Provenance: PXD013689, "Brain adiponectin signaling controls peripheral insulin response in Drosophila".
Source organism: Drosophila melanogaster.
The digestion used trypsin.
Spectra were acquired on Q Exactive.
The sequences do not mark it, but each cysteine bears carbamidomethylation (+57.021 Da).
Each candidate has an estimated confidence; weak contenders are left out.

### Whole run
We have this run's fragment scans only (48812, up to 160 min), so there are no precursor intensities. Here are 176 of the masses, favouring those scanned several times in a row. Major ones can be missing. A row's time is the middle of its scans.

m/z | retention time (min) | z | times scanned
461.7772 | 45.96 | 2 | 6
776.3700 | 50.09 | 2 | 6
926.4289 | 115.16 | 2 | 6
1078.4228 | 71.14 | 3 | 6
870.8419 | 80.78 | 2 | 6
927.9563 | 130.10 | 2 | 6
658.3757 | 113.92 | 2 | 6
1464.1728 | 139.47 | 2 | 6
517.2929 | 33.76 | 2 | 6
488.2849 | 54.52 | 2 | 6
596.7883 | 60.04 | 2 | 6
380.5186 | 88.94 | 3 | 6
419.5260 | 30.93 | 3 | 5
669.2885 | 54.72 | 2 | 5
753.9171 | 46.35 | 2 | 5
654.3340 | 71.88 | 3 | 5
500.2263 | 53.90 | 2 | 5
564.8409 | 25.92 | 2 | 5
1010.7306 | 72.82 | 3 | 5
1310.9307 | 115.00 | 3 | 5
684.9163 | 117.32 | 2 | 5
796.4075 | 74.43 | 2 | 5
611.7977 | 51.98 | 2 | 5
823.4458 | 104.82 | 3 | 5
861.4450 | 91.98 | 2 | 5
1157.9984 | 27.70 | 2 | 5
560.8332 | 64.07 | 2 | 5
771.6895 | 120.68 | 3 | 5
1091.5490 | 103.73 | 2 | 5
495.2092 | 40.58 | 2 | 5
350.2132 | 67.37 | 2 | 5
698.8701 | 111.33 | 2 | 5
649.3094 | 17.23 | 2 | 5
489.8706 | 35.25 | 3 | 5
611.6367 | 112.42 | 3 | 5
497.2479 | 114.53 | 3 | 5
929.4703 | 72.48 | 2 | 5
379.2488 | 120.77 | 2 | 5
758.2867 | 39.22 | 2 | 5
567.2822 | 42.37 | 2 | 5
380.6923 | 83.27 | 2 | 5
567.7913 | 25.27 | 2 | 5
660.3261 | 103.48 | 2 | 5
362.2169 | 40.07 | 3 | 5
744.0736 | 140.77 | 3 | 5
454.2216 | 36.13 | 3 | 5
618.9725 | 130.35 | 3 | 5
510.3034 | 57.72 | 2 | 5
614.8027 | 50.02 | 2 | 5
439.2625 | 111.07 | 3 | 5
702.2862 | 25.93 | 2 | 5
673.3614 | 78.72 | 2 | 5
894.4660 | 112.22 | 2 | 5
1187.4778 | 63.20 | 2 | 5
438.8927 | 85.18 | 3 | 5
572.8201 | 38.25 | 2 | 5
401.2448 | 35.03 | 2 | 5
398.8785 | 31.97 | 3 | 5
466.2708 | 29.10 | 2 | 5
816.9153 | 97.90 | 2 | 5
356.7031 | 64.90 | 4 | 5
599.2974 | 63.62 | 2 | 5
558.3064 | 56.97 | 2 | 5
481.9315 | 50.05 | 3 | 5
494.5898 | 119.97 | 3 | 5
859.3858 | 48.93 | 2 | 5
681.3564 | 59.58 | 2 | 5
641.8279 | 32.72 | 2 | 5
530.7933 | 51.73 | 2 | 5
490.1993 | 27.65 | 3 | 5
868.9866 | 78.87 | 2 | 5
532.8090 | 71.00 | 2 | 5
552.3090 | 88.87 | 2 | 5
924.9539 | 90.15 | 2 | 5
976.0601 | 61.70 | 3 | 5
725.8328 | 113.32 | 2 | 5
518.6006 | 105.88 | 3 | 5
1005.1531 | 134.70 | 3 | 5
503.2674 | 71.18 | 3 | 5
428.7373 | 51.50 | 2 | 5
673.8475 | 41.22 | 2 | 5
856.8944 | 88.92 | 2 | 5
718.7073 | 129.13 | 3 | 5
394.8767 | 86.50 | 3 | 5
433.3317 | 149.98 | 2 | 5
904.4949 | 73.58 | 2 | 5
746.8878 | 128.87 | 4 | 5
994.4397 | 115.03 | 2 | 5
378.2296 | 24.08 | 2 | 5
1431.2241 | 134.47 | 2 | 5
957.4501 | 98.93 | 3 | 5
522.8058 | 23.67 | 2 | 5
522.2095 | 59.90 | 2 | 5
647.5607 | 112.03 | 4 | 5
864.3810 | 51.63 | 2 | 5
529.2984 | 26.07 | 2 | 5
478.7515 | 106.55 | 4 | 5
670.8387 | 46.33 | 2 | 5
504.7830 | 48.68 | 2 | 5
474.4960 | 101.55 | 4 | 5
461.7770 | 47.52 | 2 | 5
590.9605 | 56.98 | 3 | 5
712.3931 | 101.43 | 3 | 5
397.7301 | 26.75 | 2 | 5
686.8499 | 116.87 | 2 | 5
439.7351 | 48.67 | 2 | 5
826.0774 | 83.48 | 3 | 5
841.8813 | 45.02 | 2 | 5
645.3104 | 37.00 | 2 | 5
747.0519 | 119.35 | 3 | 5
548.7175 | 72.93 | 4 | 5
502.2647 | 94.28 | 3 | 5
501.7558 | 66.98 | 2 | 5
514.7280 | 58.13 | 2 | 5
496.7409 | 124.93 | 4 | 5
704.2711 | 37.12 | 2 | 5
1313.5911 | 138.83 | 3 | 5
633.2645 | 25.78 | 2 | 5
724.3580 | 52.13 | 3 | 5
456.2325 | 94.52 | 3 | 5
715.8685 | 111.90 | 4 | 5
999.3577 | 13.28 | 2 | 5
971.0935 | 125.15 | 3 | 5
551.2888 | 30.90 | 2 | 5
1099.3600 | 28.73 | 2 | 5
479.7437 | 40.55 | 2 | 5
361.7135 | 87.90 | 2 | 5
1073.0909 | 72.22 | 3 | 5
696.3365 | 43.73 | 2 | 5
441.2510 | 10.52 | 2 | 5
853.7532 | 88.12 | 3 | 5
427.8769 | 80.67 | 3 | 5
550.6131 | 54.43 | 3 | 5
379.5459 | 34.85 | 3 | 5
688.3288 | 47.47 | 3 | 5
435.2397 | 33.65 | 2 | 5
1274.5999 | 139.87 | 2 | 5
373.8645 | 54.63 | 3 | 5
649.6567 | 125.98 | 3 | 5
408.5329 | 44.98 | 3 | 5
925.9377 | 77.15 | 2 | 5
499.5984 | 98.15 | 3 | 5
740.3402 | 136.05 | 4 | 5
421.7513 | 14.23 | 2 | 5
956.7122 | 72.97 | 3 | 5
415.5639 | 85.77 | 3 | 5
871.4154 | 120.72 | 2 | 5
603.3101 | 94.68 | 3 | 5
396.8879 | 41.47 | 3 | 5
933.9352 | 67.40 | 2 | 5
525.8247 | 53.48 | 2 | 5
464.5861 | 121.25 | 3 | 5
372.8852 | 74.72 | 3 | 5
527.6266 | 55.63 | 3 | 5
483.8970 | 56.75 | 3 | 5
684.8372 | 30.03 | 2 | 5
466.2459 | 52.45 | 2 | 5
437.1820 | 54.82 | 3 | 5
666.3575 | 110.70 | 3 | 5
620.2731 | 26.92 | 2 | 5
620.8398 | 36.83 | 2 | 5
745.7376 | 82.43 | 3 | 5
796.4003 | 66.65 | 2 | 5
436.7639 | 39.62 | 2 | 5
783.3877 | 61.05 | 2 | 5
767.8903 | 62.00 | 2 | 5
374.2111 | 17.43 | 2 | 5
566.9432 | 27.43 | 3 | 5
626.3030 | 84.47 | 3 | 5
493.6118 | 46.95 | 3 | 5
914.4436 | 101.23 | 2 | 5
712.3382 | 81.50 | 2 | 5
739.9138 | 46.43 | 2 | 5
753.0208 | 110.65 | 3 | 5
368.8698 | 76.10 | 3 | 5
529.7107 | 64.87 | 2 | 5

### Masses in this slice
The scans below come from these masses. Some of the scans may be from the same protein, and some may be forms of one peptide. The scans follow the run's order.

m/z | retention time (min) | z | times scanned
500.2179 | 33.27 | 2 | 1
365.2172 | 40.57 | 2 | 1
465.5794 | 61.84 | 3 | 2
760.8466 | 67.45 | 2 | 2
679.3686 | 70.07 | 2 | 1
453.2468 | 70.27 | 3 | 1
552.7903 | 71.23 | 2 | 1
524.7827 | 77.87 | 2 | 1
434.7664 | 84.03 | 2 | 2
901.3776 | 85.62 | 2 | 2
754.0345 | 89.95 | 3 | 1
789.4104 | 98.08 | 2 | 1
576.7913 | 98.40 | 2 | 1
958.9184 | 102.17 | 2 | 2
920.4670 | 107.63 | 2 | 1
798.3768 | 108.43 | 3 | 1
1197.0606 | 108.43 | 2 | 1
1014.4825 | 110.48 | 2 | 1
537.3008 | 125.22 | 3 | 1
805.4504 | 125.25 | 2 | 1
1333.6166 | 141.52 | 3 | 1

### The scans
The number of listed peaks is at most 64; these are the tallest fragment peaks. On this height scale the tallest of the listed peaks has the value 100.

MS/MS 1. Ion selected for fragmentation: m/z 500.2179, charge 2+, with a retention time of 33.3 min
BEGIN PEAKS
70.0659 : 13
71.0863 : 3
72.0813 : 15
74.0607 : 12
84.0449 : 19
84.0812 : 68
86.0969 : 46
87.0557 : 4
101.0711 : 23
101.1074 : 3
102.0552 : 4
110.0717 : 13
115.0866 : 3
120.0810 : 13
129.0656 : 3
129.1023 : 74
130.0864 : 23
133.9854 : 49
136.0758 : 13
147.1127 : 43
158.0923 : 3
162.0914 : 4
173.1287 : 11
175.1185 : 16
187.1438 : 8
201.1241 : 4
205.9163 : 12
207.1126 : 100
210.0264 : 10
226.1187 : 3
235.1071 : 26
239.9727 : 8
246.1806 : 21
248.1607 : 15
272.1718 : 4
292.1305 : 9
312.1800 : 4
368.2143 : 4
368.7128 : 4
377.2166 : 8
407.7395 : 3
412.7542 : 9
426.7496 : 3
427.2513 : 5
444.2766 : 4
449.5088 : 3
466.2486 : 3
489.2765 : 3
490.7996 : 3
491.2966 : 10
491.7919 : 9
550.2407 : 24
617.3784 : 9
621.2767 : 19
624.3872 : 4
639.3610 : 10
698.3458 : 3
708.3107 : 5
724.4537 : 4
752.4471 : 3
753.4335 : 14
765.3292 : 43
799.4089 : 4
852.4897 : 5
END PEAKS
Call: SFGSAGACSR [likely, 75%]
Ion assignments:
* 175.1185 = y1
* 550.2407 = y5
* 621.2767 = y6
* 708.3107 = y7
* 765.3292 = y8
* 235.1071 = b2
* 292.1305 = b3
* 158.0923 = y1-NH3
* 207.1126 = a2
* 120.0810 = F immonium

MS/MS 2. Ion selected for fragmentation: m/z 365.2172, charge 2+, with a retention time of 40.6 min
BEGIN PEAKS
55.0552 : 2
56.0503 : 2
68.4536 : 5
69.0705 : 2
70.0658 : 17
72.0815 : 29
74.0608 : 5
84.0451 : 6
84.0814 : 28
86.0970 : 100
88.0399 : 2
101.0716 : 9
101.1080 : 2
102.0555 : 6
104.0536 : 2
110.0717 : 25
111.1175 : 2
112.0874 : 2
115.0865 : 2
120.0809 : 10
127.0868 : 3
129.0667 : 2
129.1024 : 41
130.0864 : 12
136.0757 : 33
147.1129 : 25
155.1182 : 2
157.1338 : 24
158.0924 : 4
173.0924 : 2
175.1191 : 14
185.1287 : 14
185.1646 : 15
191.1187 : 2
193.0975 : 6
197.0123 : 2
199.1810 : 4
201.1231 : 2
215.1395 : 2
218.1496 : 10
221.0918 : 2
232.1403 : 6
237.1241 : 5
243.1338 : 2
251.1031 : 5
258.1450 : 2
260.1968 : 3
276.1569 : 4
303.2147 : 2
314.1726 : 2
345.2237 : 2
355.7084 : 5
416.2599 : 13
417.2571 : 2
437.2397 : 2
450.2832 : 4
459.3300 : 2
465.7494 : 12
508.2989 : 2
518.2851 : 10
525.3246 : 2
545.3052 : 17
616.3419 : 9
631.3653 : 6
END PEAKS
Call: LAEAIGR [confident, 99%]
Ion assignments:
* 175.1191 = y1
* 232.1403 = y2
* 345.2237 = y3
* 416.2599 = y4
* 545.3052 = y5
* 616.3419 = y6
* 185.1287 = b2
* 314.1726 = b3
* 158.0924 = y1-NH3
* 157.1338 = a2
* 84.0451 = E-H2O immonium
* 86.0970 = L/I immonium
* 102.0555 = E immonium
* 112.0874 = R-NH3 immonium

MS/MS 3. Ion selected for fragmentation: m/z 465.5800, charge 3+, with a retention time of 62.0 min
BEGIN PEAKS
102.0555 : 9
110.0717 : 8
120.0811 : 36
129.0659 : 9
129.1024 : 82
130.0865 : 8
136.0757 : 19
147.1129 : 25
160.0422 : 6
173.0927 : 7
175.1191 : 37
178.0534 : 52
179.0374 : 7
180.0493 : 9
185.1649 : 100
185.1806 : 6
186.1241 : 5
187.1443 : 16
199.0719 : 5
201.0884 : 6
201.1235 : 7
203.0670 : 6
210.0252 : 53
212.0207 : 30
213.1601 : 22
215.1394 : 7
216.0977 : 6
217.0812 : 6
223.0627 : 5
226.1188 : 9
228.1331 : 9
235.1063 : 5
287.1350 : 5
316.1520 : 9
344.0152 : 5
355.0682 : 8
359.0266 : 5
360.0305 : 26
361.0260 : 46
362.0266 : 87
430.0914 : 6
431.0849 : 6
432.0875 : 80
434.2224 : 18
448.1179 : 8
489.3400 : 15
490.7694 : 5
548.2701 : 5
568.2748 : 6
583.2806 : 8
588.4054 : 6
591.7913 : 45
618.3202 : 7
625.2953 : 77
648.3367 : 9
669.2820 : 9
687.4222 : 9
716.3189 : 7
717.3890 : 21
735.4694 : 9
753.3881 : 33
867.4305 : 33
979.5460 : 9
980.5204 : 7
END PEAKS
Call: VLSDLNKGTYER [confident, 99%]
Ion assignments:
* 175.1191 = y1
* 568.2748 = y4
* 625.2953 = y5
* 753.3881 = y6
* 867.4305 = y7
* 434.2224 = y7(2+)
* 980.5204 = y8
* 490.7694 = y8(2+)
* 548.2701 = y9(2+)
* 591.7913 = y10(2+)
* 648.3367 = y11(2+)
* 213.1601 = b2
* 287.1350 = y2-NH3
* 583.2806 = y10-NH3(2+)
* 185.1649 = a2
* 316.1520 = internal-LSD
* 102.0555 = E immonium
* 136.0757 = Y immonium

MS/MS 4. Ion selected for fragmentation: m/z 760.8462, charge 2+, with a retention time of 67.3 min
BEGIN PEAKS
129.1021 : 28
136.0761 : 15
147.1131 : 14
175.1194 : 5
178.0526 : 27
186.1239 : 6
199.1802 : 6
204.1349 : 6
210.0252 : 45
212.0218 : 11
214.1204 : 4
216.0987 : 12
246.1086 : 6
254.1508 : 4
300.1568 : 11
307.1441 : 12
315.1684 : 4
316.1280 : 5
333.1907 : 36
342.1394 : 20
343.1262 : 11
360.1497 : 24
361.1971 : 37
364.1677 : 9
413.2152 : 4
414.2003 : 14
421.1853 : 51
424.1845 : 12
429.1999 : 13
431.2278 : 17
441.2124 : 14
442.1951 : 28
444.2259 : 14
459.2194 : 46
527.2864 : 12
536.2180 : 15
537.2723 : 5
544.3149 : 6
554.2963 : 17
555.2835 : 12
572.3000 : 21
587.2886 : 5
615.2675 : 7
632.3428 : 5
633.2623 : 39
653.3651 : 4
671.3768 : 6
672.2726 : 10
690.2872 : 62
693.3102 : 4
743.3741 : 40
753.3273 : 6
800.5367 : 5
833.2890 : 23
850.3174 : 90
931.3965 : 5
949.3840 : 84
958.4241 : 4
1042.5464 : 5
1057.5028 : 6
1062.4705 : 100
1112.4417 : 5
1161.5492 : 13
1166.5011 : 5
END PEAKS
Call: SGTNVLVCGPN[+0.9840]GCGK [confident, 99%]
Ion assignments:
* 147.1131 = y1
* 204.1349 = y2
* 364.1677 = y3
* 421.1853 = y4
* 536.2180 = y5
* 633.2623 = y6
* 690.2872 = y7
* 850.3174 = y8
* 949.3840 = y9
* 1062.4705 = y10
* 1161.5492 = y11
* 246.1086 = b3
* 360.1497 = b4
* 459.2194 = b5
* 572.3000 = b6
* 671.3768 = b7
* 129.1021 = y1-H2O
* 186.1239 = y2-H2O
* 833.2890 = y8-NH3
* 342.1394 = b4-H2O
* 343.1262 = b4-NH3
* 441.2124 = b5-H2O
* 442.1951 = b5-NH3
* 554.2963 = b6-H2O
* 555.2835 = b6-NH3
* 653.3651 = b7-H2O
* 431.2278 = a5
* 214.1204 = internal-NV
* 216.0987 = internal-TN
* 315.1684 = internal-TNV

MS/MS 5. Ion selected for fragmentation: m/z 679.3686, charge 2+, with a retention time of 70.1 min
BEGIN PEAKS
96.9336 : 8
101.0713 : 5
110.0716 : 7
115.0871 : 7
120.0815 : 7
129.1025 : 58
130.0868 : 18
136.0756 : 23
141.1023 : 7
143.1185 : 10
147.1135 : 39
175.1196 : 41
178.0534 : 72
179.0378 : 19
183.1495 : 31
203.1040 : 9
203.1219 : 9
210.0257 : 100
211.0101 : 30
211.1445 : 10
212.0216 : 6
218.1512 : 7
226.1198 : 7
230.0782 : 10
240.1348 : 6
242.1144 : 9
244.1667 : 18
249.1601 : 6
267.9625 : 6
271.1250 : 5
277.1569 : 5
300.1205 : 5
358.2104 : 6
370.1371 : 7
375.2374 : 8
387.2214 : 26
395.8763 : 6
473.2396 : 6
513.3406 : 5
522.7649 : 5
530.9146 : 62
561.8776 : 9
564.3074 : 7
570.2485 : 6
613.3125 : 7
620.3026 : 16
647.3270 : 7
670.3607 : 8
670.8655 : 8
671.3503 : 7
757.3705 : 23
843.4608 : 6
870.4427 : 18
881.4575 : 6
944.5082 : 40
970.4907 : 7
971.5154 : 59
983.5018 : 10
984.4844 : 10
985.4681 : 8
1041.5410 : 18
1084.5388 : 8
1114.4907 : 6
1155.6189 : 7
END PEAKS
Call: VMRPEAIGETVR [confident, 98%]
Ion assignments:
* 175.1196 = y1
* 375.2374 = y3
* 971.5154 = y9
* 564.3074 = y10(2+)
* 387.2214 = b3
* 613.3125 = b5
* 983.5018 = b9
* 1084.5388 = b10
* 358.2104 = y3-NH3
* 203.1219 = a2
* 670.3607 = parent-H2O(2+)
* 670.8655 = parent-NH3(2+)
Probably mixed in: SDPLTSDQPVVAK (2+, m/z 678.85): y1 147.1135, y2 218.1512, b3 300.1205, y5 513.3406, y8 843.4608, y9 944.5082

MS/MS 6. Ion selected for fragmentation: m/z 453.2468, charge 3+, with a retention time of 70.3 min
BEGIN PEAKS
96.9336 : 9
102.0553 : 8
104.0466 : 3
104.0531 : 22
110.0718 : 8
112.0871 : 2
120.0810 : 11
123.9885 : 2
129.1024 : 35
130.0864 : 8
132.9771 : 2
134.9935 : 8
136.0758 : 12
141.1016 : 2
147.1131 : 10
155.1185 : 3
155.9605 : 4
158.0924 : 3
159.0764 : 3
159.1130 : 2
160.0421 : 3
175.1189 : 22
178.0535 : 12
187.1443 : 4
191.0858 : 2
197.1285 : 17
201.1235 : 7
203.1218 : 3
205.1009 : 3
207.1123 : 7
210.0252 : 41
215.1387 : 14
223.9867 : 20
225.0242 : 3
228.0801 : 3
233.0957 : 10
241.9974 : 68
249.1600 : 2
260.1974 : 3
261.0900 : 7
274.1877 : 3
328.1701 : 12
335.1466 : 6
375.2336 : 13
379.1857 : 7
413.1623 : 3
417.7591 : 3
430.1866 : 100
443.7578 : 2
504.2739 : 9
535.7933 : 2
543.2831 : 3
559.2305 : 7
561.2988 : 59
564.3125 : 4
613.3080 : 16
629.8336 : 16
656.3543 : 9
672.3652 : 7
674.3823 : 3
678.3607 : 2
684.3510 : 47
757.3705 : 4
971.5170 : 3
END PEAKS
The same neutral mass as scan 5, at another charge and at about the same time. The peaks in common include scan 5's b5, y1, y3, y9 and y10(2+).
Call: VMRPEAIGETVR [confident, 99%]
Ion assignments:
* 175.1189 = y1
* 274.1877 = y2
* 375.2336 = y3
* 504.2739 = y4
* 561.2988 = y5
* 674.3823 = y6
* 971.5170 = y9
* 564.3125 = y10(2+)
* 629.8336 = y11(2+)
* 613.3080 = b5
* 684.3510 = b6
* 158.0924 = y1-NH3
* 543.2831 = y5-H2O
* 203.1218 = a2
* 656.3543 = a6
* 102.0553 = E immonium
* 104.0531 = M immonium
* 112.0871 = R-NH3 immonium

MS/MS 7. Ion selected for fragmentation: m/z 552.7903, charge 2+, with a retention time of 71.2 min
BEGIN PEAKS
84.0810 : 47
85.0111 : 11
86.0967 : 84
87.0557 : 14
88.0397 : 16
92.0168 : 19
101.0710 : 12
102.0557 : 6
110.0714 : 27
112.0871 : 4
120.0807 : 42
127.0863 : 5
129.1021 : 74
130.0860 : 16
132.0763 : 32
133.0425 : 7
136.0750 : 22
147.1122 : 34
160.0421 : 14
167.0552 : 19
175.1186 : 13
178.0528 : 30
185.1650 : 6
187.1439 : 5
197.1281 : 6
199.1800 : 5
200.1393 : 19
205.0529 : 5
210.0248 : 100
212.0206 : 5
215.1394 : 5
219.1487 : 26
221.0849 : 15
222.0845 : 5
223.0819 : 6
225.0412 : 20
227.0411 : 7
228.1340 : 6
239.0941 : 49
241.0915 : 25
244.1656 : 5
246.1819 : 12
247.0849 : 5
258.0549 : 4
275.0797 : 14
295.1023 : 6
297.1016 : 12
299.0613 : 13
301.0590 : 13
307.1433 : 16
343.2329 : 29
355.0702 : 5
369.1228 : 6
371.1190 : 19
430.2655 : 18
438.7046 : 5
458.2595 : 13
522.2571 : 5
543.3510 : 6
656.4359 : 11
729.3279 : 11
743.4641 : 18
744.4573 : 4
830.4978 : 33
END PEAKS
Call: NCSSLLSPVK [confident, 99%]
Ion assignments:
* 147.1122 = y1
* 246.1819 = y2
* 343.2329 = y3
* 430.2655 = y4
* 543.3510 = y5
* 656.4359 = y6
* 743.4641 = y7
* 830.4978 = y8
* 275.0797 = b2
* 129.1021 = y1-H2O
* 130.0860 = y1-NH3
* 258.0549 = b2-NH3
* 87.0557 = a1
* 247.0849 = a2
* 84.0810 = K-NH3 immonium
* 86.0967 = L/I immonium
* 133.0425 = C(cam) immonium

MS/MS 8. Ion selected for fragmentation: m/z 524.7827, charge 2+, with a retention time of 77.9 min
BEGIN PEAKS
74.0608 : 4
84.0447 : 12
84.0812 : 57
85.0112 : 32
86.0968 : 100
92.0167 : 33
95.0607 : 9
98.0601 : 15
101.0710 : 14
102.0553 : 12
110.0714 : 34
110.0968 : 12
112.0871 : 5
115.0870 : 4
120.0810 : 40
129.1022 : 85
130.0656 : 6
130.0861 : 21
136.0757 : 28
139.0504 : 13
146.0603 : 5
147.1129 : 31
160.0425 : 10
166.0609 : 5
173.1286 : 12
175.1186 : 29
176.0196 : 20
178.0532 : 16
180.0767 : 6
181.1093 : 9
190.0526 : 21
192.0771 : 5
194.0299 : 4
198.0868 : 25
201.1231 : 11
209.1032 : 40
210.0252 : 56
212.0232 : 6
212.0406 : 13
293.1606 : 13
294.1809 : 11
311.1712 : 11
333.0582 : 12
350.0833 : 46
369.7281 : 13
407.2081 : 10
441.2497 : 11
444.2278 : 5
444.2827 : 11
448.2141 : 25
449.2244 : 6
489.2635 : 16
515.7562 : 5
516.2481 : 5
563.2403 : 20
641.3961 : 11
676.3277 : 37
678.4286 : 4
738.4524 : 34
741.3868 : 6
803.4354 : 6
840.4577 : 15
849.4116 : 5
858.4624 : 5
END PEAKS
Call: AHVNSVFFK [confident, 99%]
Ion assignments:
* 147.1129 = y1
* 294.1809 = y2
* 441.2497 = y3
* 741.3868 = y6
* 840.4577 = y7
* 489.2635 = y8(2+)
* 209.1032 = b2
* 129.1022 = y1-H2O
* 130.0861 = y1-NH3
* 181.1093 = a2
* 84.0812 = K-NH3 immonium
* 110.0714 = H immonium
* 120.0810 = F immonium

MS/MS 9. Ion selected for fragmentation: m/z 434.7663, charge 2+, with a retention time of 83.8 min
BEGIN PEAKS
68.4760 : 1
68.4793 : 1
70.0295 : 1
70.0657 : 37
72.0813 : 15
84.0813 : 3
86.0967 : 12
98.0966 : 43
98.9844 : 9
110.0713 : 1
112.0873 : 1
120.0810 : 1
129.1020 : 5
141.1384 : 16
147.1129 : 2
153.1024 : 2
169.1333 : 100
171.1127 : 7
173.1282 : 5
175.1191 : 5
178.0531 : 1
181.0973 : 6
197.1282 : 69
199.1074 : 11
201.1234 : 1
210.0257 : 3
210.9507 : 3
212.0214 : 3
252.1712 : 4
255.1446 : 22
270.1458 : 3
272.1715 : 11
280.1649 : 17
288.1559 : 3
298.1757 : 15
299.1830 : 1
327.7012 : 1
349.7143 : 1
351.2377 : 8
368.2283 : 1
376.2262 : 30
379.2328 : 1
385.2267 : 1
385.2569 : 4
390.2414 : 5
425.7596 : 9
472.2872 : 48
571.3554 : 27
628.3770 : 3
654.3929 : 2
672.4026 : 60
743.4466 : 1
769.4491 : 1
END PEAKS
Call: VTPGAAKPK [probable, 85%]
Ion assignments:
* 147.1129 = y1
* 571.3554 = y6
* 769.4491 = y8
* 385.2267 = y8(2+)
* 201.1234 = b2
* 298.1757 = b3
* 129.1020 = y1-H2O
* 376.2262 = y8-H2O(2+)
* 280.1649 = b3-H2O
* 173.1282 = a2
* 425.7596 = parent-H2O(2+)
* 368.2283 = internal-AAKP
* 70.0657 = P immonium
* 72.0813 = V immonium
* 84.0813 = K-NH3 immonium

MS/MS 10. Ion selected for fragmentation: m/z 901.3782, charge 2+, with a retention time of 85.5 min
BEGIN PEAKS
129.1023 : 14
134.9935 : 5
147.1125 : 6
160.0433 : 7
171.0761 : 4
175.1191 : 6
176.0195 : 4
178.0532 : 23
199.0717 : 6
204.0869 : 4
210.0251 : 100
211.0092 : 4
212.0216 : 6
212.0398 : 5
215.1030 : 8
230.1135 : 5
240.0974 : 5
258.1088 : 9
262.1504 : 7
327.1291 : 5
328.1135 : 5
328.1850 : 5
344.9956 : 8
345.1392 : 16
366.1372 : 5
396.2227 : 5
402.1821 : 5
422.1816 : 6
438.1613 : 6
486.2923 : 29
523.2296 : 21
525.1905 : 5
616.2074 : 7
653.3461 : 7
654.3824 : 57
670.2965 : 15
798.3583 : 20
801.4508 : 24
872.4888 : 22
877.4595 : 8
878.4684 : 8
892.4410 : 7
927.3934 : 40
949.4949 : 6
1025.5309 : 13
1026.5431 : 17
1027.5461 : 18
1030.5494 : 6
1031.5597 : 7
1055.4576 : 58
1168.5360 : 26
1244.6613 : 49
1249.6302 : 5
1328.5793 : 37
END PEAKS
Call: ESEQCIQEQFTCSR [confident, 98%]
Ion assignments:
* 175.1191 = y1
* 262.1504 = y2
* 422.1816 = y3
* 523.2296 = y4
* 670.2965 = y5
* 798.3583 = y6
* 927.3934 = y7
* 1055.4576 = y8
* 1168.5360 = y9
* 1328.5793 = y10
* 199.0717 = b2-H2O
* 328.1135 = b3-H2O
* 616.2074 = b5-H2O
* 327.1291 = internal-SEQ-H2O
* 345.1392 = internal-SEQ
* 402.1821 = internal-QCI

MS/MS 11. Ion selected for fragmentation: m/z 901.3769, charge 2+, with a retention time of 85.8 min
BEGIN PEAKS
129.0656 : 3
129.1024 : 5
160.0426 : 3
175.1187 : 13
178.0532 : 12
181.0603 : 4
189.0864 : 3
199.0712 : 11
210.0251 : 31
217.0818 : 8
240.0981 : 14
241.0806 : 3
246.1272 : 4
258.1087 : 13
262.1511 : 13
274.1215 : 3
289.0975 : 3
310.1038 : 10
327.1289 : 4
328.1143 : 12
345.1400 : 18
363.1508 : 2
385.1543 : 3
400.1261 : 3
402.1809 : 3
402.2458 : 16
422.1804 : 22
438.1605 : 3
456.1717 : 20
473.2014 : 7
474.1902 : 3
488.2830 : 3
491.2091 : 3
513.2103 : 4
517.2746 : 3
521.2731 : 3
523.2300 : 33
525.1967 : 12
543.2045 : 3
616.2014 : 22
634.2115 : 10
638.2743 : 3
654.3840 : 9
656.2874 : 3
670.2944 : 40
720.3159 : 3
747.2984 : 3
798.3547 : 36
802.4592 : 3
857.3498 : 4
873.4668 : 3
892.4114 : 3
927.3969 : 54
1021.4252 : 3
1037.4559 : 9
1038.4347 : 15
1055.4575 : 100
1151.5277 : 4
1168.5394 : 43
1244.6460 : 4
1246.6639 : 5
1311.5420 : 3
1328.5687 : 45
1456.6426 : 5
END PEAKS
The same precursor as scan 10 and at about the same time. Recurring here: that scan's y3, y4, y5, y6, y7, y8, y9 and y10.
Call: ESEQCIQEQFTCSR [confident, 99%]
Ion assignments:
* 175.1187 = y1
* 262.1511 = y2
* 422.1804 = y3
* 523.2300 = y4
* 670.2944 = y5
* 798.3547 = y6
* 927.3969 = y7
* 1055.4575 = y8
* 1168.5394 = y9
* 1328.5687 = y10
* 1456.6426 = y11
* 217.0818 = b2
* 634.2115 = b5
* 747.2984 = b6
* 1037.4559 = y8-H2O
* 1038.4347 = y8-NH3
* 1311.5420 = y10-NH3
* 199.0712 = b2-H2O
* 328.1143 = b3-H2O
* 456.1717 = b4-H2O
* 616.2014 = b5-H2O
* 857.3498 = b7-H2O
* 189.0864 = a2
* 240.0981 = internal-EQ-H2O
* 246.1272 = internal-CI-CO
* 258.1087 = internal-EQ
* 274.1215 = internal-CI
* 289.0975 = internal-QC
* 327.1289 = internal-SEQ-H2O
* 345.1400 = internal-SEQ
* 402.1809 = internal-QCI

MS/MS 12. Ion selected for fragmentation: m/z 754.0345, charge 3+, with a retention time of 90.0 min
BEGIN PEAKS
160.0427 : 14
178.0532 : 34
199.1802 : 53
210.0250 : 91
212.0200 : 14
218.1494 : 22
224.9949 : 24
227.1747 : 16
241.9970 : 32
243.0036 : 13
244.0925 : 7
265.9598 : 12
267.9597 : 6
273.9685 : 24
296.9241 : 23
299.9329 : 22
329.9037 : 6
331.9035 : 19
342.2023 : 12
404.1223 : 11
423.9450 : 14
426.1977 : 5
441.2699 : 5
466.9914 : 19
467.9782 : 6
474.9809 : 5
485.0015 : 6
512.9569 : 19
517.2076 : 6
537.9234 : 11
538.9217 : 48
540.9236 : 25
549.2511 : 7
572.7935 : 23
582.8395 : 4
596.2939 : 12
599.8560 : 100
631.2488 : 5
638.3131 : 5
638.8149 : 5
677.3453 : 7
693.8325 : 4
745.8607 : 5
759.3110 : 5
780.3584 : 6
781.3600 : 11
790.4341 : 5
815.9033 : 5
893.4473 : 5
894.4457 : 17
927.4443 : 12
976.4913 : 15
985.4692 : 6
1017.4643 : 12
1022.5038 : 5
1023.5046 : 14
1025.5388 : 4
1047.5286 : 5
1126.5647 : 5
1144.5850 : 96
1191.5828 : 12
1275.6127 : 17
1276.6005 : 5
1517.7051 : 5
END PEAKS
Call: IIDQCLNQMPAGEIKTDDAK [confident, 99%]
Ion assignments:
* 218.1494 = y2
* 549.2511 = y5
* 677.3453 = y6
* 790.4341 = y7
* 976.4913 = y9
* 1047.5286 = y10
* 1144.5850 = y11
* 572.7935 = y11(2+)
* 1275.6127 = y12
* 638.3131 = y12(2+)
* 1517.7051 = y14
* 815.9033 = y15(2+)
* 1017.4643 = y18(2+)
* 227.1747 = b2
* 342.2023 = b3
* 985.4692 = b8
* 1126.5647 = y11-H2O
* 693.8325 = y13-NH3(2+)
* 199.1802 = a2
* 404.1223 = internal-DQC
* 517.2076 = internal-IDQC
* 638.8149 = y12(2+)+i

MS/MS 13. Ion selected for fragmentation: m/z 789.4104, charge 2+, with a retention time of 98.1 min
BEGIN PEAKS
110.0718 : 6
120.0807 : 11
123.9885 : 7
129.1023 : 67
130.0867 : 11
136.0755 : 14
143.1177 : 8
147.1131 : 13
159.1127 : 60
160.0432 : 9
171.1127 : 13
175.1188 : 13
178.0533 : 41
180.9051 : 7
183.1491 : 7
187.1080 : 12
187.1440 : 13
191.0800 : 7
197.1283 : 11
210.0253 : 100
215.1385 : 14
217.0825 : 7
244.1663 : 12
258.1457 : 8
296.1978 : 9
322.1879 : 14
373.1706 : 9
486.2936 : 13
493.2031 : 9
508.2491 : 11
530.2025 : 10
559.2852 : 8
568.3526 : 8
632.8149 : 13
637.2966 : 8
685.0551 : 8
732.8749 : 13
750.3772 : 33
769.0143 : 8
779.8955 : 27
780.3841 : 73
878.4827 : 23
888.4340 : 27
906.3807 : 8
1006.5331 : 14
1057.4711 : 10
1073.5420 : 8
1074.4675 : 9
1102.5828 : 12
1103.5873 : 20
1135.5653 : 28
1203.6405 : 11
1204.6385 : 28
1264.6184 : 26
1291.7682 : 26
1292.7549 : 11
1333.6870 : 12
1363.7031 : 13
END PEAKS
Call: LTVEEQKLEGEFR [confident, 99%]
Ion assignments:
* 175.1188 = y1
* 322.1879 = y2
* 508.2491 = y4
* 637.2966 = y5
* 750.3772 = y6
* 878.4827 = y7
* 1006.5331 = y8
* 1135.5653 = y9
* 1264.6184 = y10
* 632.8149 = y10(2+)
* 1363.7031 = y11
* 732.8749 = y12(2+)
* 215.1385 = b2
* 559.2852 = y9-H2O(2+)
* 197.1283 = b2-H2O
* 296.1978 = b3-H2O
* 187.1440 = a2
* 120.0807 = F immonium

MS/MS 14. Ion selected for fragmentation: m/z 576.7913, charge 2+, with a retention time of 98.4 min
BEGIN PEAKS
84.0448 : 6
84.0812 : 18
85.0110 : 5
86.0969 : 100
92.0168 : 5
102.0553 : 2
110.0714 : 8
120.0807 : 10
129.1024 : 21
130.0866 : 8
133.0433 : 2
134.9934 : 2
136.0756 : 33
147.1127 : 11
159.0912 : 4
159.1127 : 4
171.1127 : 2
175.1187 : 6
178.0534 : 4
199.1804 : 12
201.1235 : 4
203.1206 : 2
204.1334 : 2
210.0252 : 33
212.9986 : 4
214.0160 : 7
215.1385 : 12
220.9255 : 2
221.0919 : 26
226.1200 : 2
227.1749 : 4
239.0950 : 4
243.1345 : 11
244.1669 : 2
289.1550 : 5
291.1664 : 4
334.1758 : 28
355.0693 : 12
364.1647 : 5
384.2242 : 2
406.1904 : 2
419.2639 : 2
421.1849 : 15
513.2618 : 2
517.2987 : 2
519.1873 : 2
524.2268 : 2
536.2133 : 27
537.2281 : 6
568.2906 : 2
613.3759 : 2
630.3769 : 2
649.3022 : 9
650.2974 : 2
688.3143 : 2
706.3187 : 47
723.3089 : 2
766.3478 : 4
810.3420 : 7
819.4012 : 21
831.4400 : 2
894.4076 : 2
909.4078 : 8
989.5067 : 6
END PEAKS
Call: YGLIGLN[+0.9840]GCGK [confident, 99%]
Ion assignments:
* 147.1127 = y1
* 204.1334 = y2
* 364.1647 = y3
* 421.1849 = y4
* 536.2133 = y5
* 649.3022 = y6
* 706.3187 = y7
* 819.4012 = y8
* 989.5067 = y10
* 221.0919 = b2
* 334.1758 = b3
* 129.1024 = y1-H2O
* 130.0866 = y1-NH3
* 519.1873 = y5-NH3
* 171.1127 = internal-GL
* 199.1804 = internal-LI-CO
* 227.1749 = internal-LI
* 84.0812 = K-NH3 immonium
* 86.0969 = L/I immonium
* 133.0433 = C(cam) immonium
* 136.0756 = Y immonium

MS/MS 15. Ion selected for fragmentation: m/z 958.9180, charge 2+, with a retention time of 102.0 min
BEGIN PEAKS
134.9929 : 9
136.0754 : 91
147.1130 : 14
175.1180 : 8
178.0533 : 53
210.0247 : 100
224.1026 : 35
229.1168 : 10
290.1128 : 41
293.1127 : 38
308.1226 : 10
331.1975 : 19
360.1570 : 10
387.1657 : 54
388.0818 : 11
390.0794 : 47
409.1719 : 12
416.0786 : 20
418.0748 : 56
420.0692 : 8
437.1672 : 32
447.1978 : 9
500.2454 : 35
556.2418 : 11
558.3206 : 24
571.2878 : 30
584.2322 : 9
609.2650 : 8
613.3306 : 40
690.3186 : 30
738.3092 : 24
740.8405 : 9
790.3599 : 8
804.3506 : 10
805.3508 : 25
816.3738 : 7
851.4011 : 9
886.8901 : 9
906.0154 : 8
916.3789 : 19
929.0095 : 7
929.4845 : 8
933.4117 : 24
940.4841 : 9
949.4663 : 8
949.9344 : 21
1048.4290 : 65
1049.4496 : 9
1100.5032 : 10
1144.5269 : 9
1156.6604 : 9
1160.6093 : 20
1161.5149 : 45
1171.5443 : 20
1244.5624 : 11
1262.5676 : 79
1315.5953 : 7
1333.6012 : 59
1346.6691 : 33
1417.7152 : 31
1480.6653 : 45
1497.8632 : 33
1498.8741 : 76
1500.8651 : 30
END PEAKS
Call: GSYEFATIDQDKDHFGS [confident, 99%]
Ion assignments:
* 447.1978 = y4
* 690.3186 = y6
* 805.3508 = y7
* 933.4117 = y8
* 1048.4290 = y9
* 1161.5149 = y10
* 1262.5676 = y11
* 1333.6012 = y12
* 1480.6653 = y13
* 740.8405 = y13(2+)
* 886.8901 = y15(2+)
* 308.1226 = b3
* 437.1672 = b4
* 584.2322 = b5
* 804.3506 = b14(2+)
* 916.3789 = y8-NH3
* 1244.5624 = y11-H2O
* 1315.5953 = y12-H2O
* 290.1128 = b3-H2O
* 738.3092 = b7-H2O
* 851.4011 = b8-H2O
* 409.1719 = a4
* 556.2418 = a5
* 136.0754 = Y immonium

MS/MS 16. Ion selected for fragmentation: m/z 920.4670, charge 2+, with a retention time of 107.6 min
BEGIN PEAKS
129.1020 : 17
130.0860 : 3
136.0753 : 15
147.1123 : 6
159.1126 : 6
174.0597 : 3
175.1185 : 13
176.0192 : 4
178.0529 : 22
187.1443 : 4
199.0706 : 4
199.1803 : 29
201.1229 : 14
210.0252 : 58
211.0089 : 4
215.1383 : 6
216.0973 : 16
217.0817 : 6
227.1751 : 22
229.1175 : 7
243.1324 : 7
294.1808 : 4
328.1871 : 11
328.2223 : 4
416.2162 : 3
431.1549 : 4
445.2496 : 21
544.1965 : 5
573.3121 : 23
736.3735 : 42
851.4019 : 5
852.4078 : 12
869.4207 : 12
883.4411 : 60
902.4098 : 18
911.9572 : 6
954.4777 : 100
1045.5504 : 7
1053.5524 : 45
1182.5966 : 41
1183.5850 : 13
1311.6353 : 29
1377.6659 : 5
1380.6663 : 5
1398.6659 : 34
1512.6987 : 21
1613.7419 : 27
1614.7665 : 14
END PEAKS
Call: LITNSEEVAFYQGNVR [confident, 99%]
Ion assignments:
* 175.1185 = y1
* 445.2496 = y4
* 573.3121 = y5
* 736.3735 = y6
* 883.4411 = y7
* 954.4777 = y8
* 1053.5524 = y9
* 1182.5966 = y10
* 1311.6353 = y11
* 1398.6659 = y12
* 1512.6987 = y13
* 1613.7419 = y14
* 227.1751 = b2
* 328.2223 = b3
* 1380.6663 = y12-H2O
* 869.4207 = b8-NH3
* 1377.6659 = b12-H2O
* 199.1803 = a2
* 911.9572 = parent-NH3(2+)
* 187.1443 = internal-IT-CO
* 199.0706 = internal-SE-H2O
* 201.1229 = internal-EV-CO
* 215.1383 = internal-IT
* 216.0973 = internal-TN
* 217.0817 = internal-SE
* 229.1175 = internal-EV
* 416.2162 = internal-ITNS
* 136.0753 = Y immonium

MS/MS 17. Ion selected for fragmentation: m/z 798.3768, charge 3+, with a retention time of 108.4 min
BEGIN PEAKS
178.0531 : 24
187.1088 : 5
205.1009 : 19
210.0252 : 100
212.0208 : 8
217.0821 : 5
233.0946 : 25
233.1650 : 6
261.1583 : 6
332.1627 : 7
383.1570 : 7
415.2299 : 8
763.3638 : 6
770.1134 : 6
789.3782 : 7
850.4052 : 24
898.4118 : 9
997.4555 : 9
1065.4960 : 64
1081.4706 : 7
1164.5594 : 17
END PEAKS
Call: TMVN[+0.9840]GNNLAQNAVGSASSNFGPNK [possible, 55%] / TMVNGN[+0.9840]NLAQNAVGSASSNFGPNK [unlikely, 10%] / TMVNGNN[+0.9840]LAQNAVGSASSNFGPNK [unlikely, 10%] / TMVNGNNLAQN[+0.9840]AVGSASSNFGPNK [unlikely, 5%]
Ion assignments, assuming the first:
* 261.1583 = y2
* 415.2299 = y4
* 763.3638 = y7
* 850.4052 = y8
* 1065.4960 = y11
* 1164.5594 = y12
* 233.0946 = b2
* 332.1627 = b3
* 898.4118 = b9-H2O
* 205.1009 = a2

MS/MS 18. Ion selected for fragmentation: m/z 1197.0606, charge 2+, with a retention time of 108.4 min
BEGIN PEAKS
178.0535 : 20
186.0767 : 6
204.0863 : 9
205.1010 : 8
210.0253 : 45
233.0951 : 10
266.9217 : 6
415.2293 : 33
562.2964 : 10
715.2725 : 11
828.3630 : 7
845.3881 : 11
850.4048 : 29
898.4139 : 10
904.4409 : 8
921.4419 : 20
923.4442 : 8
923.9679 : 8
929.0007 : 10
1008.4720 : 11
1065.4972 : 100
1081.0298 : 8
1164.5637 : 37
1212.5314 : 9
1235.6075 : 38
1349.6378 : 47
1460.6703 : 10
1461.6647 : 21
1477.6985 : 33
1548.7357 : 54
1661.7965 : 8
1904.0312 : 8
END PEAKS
Call: TMVN[+0.9840]GNNLAQNAVGSASSNFGPNK [likely, 75%] / TMVNGN[+0.9840]NLAQNAVGSASSNFGPNK [unlikely, 10%]
Ion assignments, assuming the first:
* 415.2293 = y4
* 562.2964 = y5
* 850.4048 = y8
* 921.4419 = y9
* 1008.4720 = y10
* 1065.4972 = y11
* 1164.5637 = y12
* 1235.6075 = y13
* 1349.6378 = y14
* 1477.6985 = y15
* 1548.7357 = y16
* 233.0951 = b2
* 845.3881 = b8
* 1460.6703 = y15-NH3
* 715.2725 = b7-NH3
* 828.3630 = b8-NH3
* 898.4139 = b9-H2O
* 1212.5314 = b12-NH3
* 205.1010 = a2

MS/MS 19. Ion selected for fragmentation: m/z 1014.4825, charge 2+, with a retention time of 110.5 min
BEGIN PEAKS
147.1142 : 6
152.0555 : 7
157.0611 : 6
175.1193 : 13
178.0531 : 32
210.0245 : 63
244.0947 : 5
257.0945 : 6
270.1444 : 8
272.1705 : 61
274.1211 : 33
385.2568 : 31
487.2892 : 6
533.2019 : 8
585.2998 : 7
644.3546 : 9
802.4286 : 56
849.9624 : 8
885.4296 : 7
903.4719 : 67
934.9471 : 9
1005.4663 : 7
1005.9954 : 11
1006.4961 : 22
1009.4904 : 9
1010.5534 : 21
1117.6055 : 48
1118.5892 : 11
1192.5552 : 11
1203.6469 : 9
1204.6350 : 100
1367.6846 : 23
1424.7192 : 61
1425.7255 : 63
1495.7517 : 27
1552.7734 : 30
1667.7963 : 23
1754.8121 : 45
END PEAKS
Call: ICSN[+0.9840]GAGYSTLTGTCVLPR [confident, 98%]
Ion assignments:
* 175.1193 = y1
* 272.1705 = y2
* 385.2568 = y3
* 644.3546 = y5
* 802.4286 = y7
* 903.4719 = y8
* 1117.6055 = y10
* 1204.6350 = y11
* 1367.6846 = y12
* 1424.7192 = y13
* 1495.7517 = y14
* 1552.7734 = y15
* 1667.7963 = y16
* 1754.8121 = y17
* 274.1211 = b2
* 533.2019 = b5
* 1005.4663 = parent-H2O(2+)
* 244.0947 = internal-N[+0.9840]GA
* 1425.7255 = y13+i

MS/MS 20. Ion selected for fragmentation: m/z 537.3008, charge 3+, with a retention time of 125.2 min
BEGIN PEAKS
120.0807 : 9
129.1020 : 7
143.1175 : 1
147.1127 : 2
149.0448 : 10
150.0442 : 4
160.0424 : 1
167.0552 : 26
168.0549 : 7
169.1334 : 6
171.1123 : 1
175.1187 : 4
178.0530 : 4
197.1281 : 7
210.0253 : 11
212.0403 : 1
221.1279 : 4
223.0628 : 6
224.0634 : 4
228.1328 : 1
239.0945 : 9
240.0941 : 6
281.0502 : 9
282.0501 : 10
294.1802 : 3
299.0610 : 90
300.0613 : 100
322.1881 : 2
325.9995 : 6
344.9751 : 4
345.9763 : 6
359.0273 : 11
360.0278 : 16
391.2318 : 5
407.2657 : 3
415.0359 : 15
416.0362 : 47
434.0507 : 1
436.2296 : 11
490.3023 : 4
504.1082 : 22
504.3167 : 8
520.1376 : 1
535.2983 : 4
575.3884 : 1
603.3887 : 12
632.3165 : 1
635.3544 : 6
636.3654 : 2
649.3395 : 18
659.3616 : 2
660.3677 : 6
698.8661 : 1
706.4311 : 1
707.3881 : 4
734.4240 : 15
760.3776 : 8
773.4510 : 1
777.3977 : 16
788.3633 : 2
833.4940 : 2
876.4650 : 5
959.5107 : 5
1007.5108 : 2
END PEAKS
Call: VPPPVIMVQNVNFR [confident, 99%]
Ion assignments:
* 175.1187 = y1
* 322.1881 = y2
* 436.2296 = y3
* 535.2983 = y4
* 649.3395 = y5
* 777.3977 = y6
* 876.4650 = y7
* 1007.5108 = y8
* 707.3881 = y12(2+)
* 197.1281 = b2
* 294.1802 = b3
* 391.2318 = b4
* 490.3023 = b5
* 603.3887 = b6
* 734.4240 = b7
* 833.4940 = b8
* 632.3165 = y5-NH3
* 760.3776 = y6-NH3
* 698.8661 = y12-NH3(2+)
* 169.1334 = a2
* 575.3884 = a6
* 706.4311 = a7
* 407.2657 = internal-PPVI
* 504.3167 = internal-PPPVI
* 635.3544 = internal-PPPVIM
* 120.0807 = F immonium

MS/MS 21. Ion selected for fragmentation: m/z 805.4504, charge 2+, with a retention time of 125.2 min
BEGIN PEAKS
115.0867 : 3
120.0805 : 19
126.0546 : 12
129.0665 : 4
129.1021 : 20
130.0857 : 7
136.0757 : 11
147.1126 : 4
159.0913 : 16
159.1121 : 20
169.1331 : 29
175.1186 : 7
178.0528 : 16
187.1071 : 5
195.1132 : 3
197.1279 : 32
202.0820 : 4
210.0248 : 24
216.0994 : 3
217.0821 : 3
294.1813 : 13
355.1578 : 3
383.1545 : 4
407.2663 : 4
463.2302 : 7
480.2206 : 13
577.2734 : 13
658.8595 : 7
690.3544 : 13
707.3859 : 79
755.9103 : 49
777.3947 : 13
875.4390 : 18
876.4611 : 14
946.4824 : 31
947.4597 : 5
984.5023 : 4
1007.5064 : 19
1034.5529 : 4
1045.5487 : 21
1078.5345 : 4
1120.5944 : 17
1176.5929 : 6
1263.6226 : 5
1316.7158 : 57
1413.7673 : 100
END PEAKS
Same neutral mass as scan 20, in a different charge state and at about the same time. The peaks in common include scan 20's b2, b3, y1, y6, y7, y8 and y12(2+).
Call: VPPPVIMVQNVNFR [confident, 99%]
Ion assignments:
* 175.1186 = y1
* 777.3947 = y6
* 876.4611 = y7
* 1007.5064 = y8
* 1120.5944 = y9
* 1316.7158 = y11
* 658.8595 = y11(2+)
* 1413.7673 = y12
* 707.3859 = y12(2+)
* 755.9103 = y13(2+)
* 197.1279 = b2
* 294.1813 = b3
* 169.1331 = a2
* 195.1132 = internal-PP
* 407.2663 = internal-PPVI
* 120.0805 = F immonium

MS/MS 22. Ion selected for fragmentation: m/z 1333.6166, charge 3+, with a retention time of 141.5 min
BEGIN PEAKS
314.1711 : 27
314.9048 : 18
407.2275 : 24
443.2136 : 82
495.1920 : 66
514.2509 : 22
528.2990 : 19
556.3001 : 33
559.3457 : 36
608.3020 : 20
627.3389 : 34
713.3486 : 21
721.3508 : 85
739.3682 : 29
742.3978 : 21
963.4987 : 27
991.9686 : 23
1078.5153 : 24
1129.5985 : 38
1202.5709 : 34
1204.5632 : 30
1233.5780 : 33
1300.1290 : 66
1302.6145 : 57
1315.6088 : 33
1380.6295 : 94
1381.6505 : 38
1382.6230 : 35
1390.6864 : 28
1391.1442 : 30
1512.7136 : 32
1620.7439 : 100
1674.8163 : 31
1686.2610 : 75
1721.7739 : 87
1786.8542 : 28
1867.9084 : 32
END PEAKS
Call: LAEELAMSEEDDAQEQLIDIYERLDDMSADLAEVK at M+1 [probable, 90%]
Ion assignments:
* 559.3457 = y5
* 963.4987 = y9
* 1078.5153 = y10
* 1867.9084 = y16
* 991.9686 = y17(2+)
* 1390.6864 = y24(2+)
* 1512.7136 = y26(2+)
* 1620.7439 = y28(2+)
* 1686.2610 = y29(2+)
* 1721.7739 = y30(2+)
* 314.1711 = b3
* 443.2136 = b4
* 556.3001 = b5
* 627.3389 = b6
* 1381.6505 = y24-H2O(2+)

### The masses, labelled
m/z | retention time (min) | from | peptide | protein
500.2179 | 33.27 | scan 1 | SFGSAGACSR (uncertain) | Nucleolar pre-ribosomal-associated protein 1 (Q9VD07), if the peptide is right
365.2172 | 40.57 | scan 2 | LAEAIGR | Abcd3
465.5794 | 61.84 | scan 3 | VLSDLNKGTYER | Abcd3
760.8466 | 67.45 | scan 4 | SGTNVLVCGPN[+0.9840]GCGK | Abcd3
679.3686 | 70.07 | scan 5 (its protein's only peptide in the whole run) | VMRPEAIGETVR | CHMP2B (rests on one peptide)
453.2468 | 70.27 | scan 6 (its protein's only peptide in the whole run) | VMRPEAIGETVR | CHMP2B (rests on one peptide)
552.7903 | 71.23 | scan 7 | NCSSLLSPVK | Nucleolar pre-ribosomal-associated protein 1 (Q9VD07)
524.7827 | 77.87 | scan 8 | AHVNSVFFK | Abcd3
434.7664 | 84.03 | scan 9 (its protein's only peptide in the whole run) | VTPGAAKPK | GH26392p (Q9VZU0) (rests on one peptide)
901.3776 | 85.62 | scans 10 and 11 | ESEQCIQEQFTCSR | FI09530p (C9QP78)
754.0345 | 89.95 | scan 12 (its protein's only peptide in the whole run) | IIDQCLNQMPAGEIKTDDAK | ND-49 (rests on one peptide)
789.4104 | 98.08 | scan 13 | LTVEEQKLEGEFR | Abcd3
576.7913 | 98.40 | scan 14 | YGLIGLN[+0.9840]GCGK | ATP-binding cassette sub-family F member 2 (Q9VXR5)
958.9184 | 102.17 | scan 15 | GSYEFATIDQDKDHFGS | Abcd3
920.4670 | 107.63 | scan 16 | LITNSEEVAFYQGNVR | Abcd3
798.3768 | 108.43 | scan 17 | TMVN[+0.9840]GNNLAQNAVGSASSNFGPNK (uncertain) | Abcd3
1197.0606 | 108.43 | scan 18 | TMVN[+0.9840]GNNLAQNAVGSASSNFGPNK (uncertain) | Abcd3
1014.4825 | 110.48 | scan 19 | ICSN[+0.9840]GAGYSTLTGTCVLPR | FI09530p (C9QP78)
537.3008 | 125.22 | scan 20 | VPPPVIMVQNVNFR | ATP-binding cassette sub-family F member 2 (Q9VXR5)
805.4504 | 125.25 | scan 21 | VPPPVIMVQNVNFR | ATP-binding cassette sub-family F member 2 (Q9VXR5)
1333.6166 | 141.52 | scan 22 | LAEELAMSEEDDAQEQLIDIYERLDDMSADLAEVK at M+1 | ATP-binding cassette sub-family F member 2 (Q9VXR5)

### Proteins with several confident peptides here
- Scans 2, 3, 4, 8, 13, 15, 16, 17 and 18: 8 peptides of ATP-binding cassette sub-family D member 3 (Abcd3, Q9VWC8). These scans cover residues 61-69, 258-270, 276-291, 371-377, 401-436, 471-485 and 649-665 of its 665 residues.
- Scans 10, 11 and 19: 2 peptides of FI09530p (CG32302-RA, C9QP78). These scans cover residues 125-157 of its 317 residues.
- Scans 14, 20, 21 and 22: 3 peptides of ATP-binding cassette sub-family F member 2 (Dmel\CG9281, Q9VXR5). These scans cover residues 102-112, 163-197 and 381-394 of its 611 residues.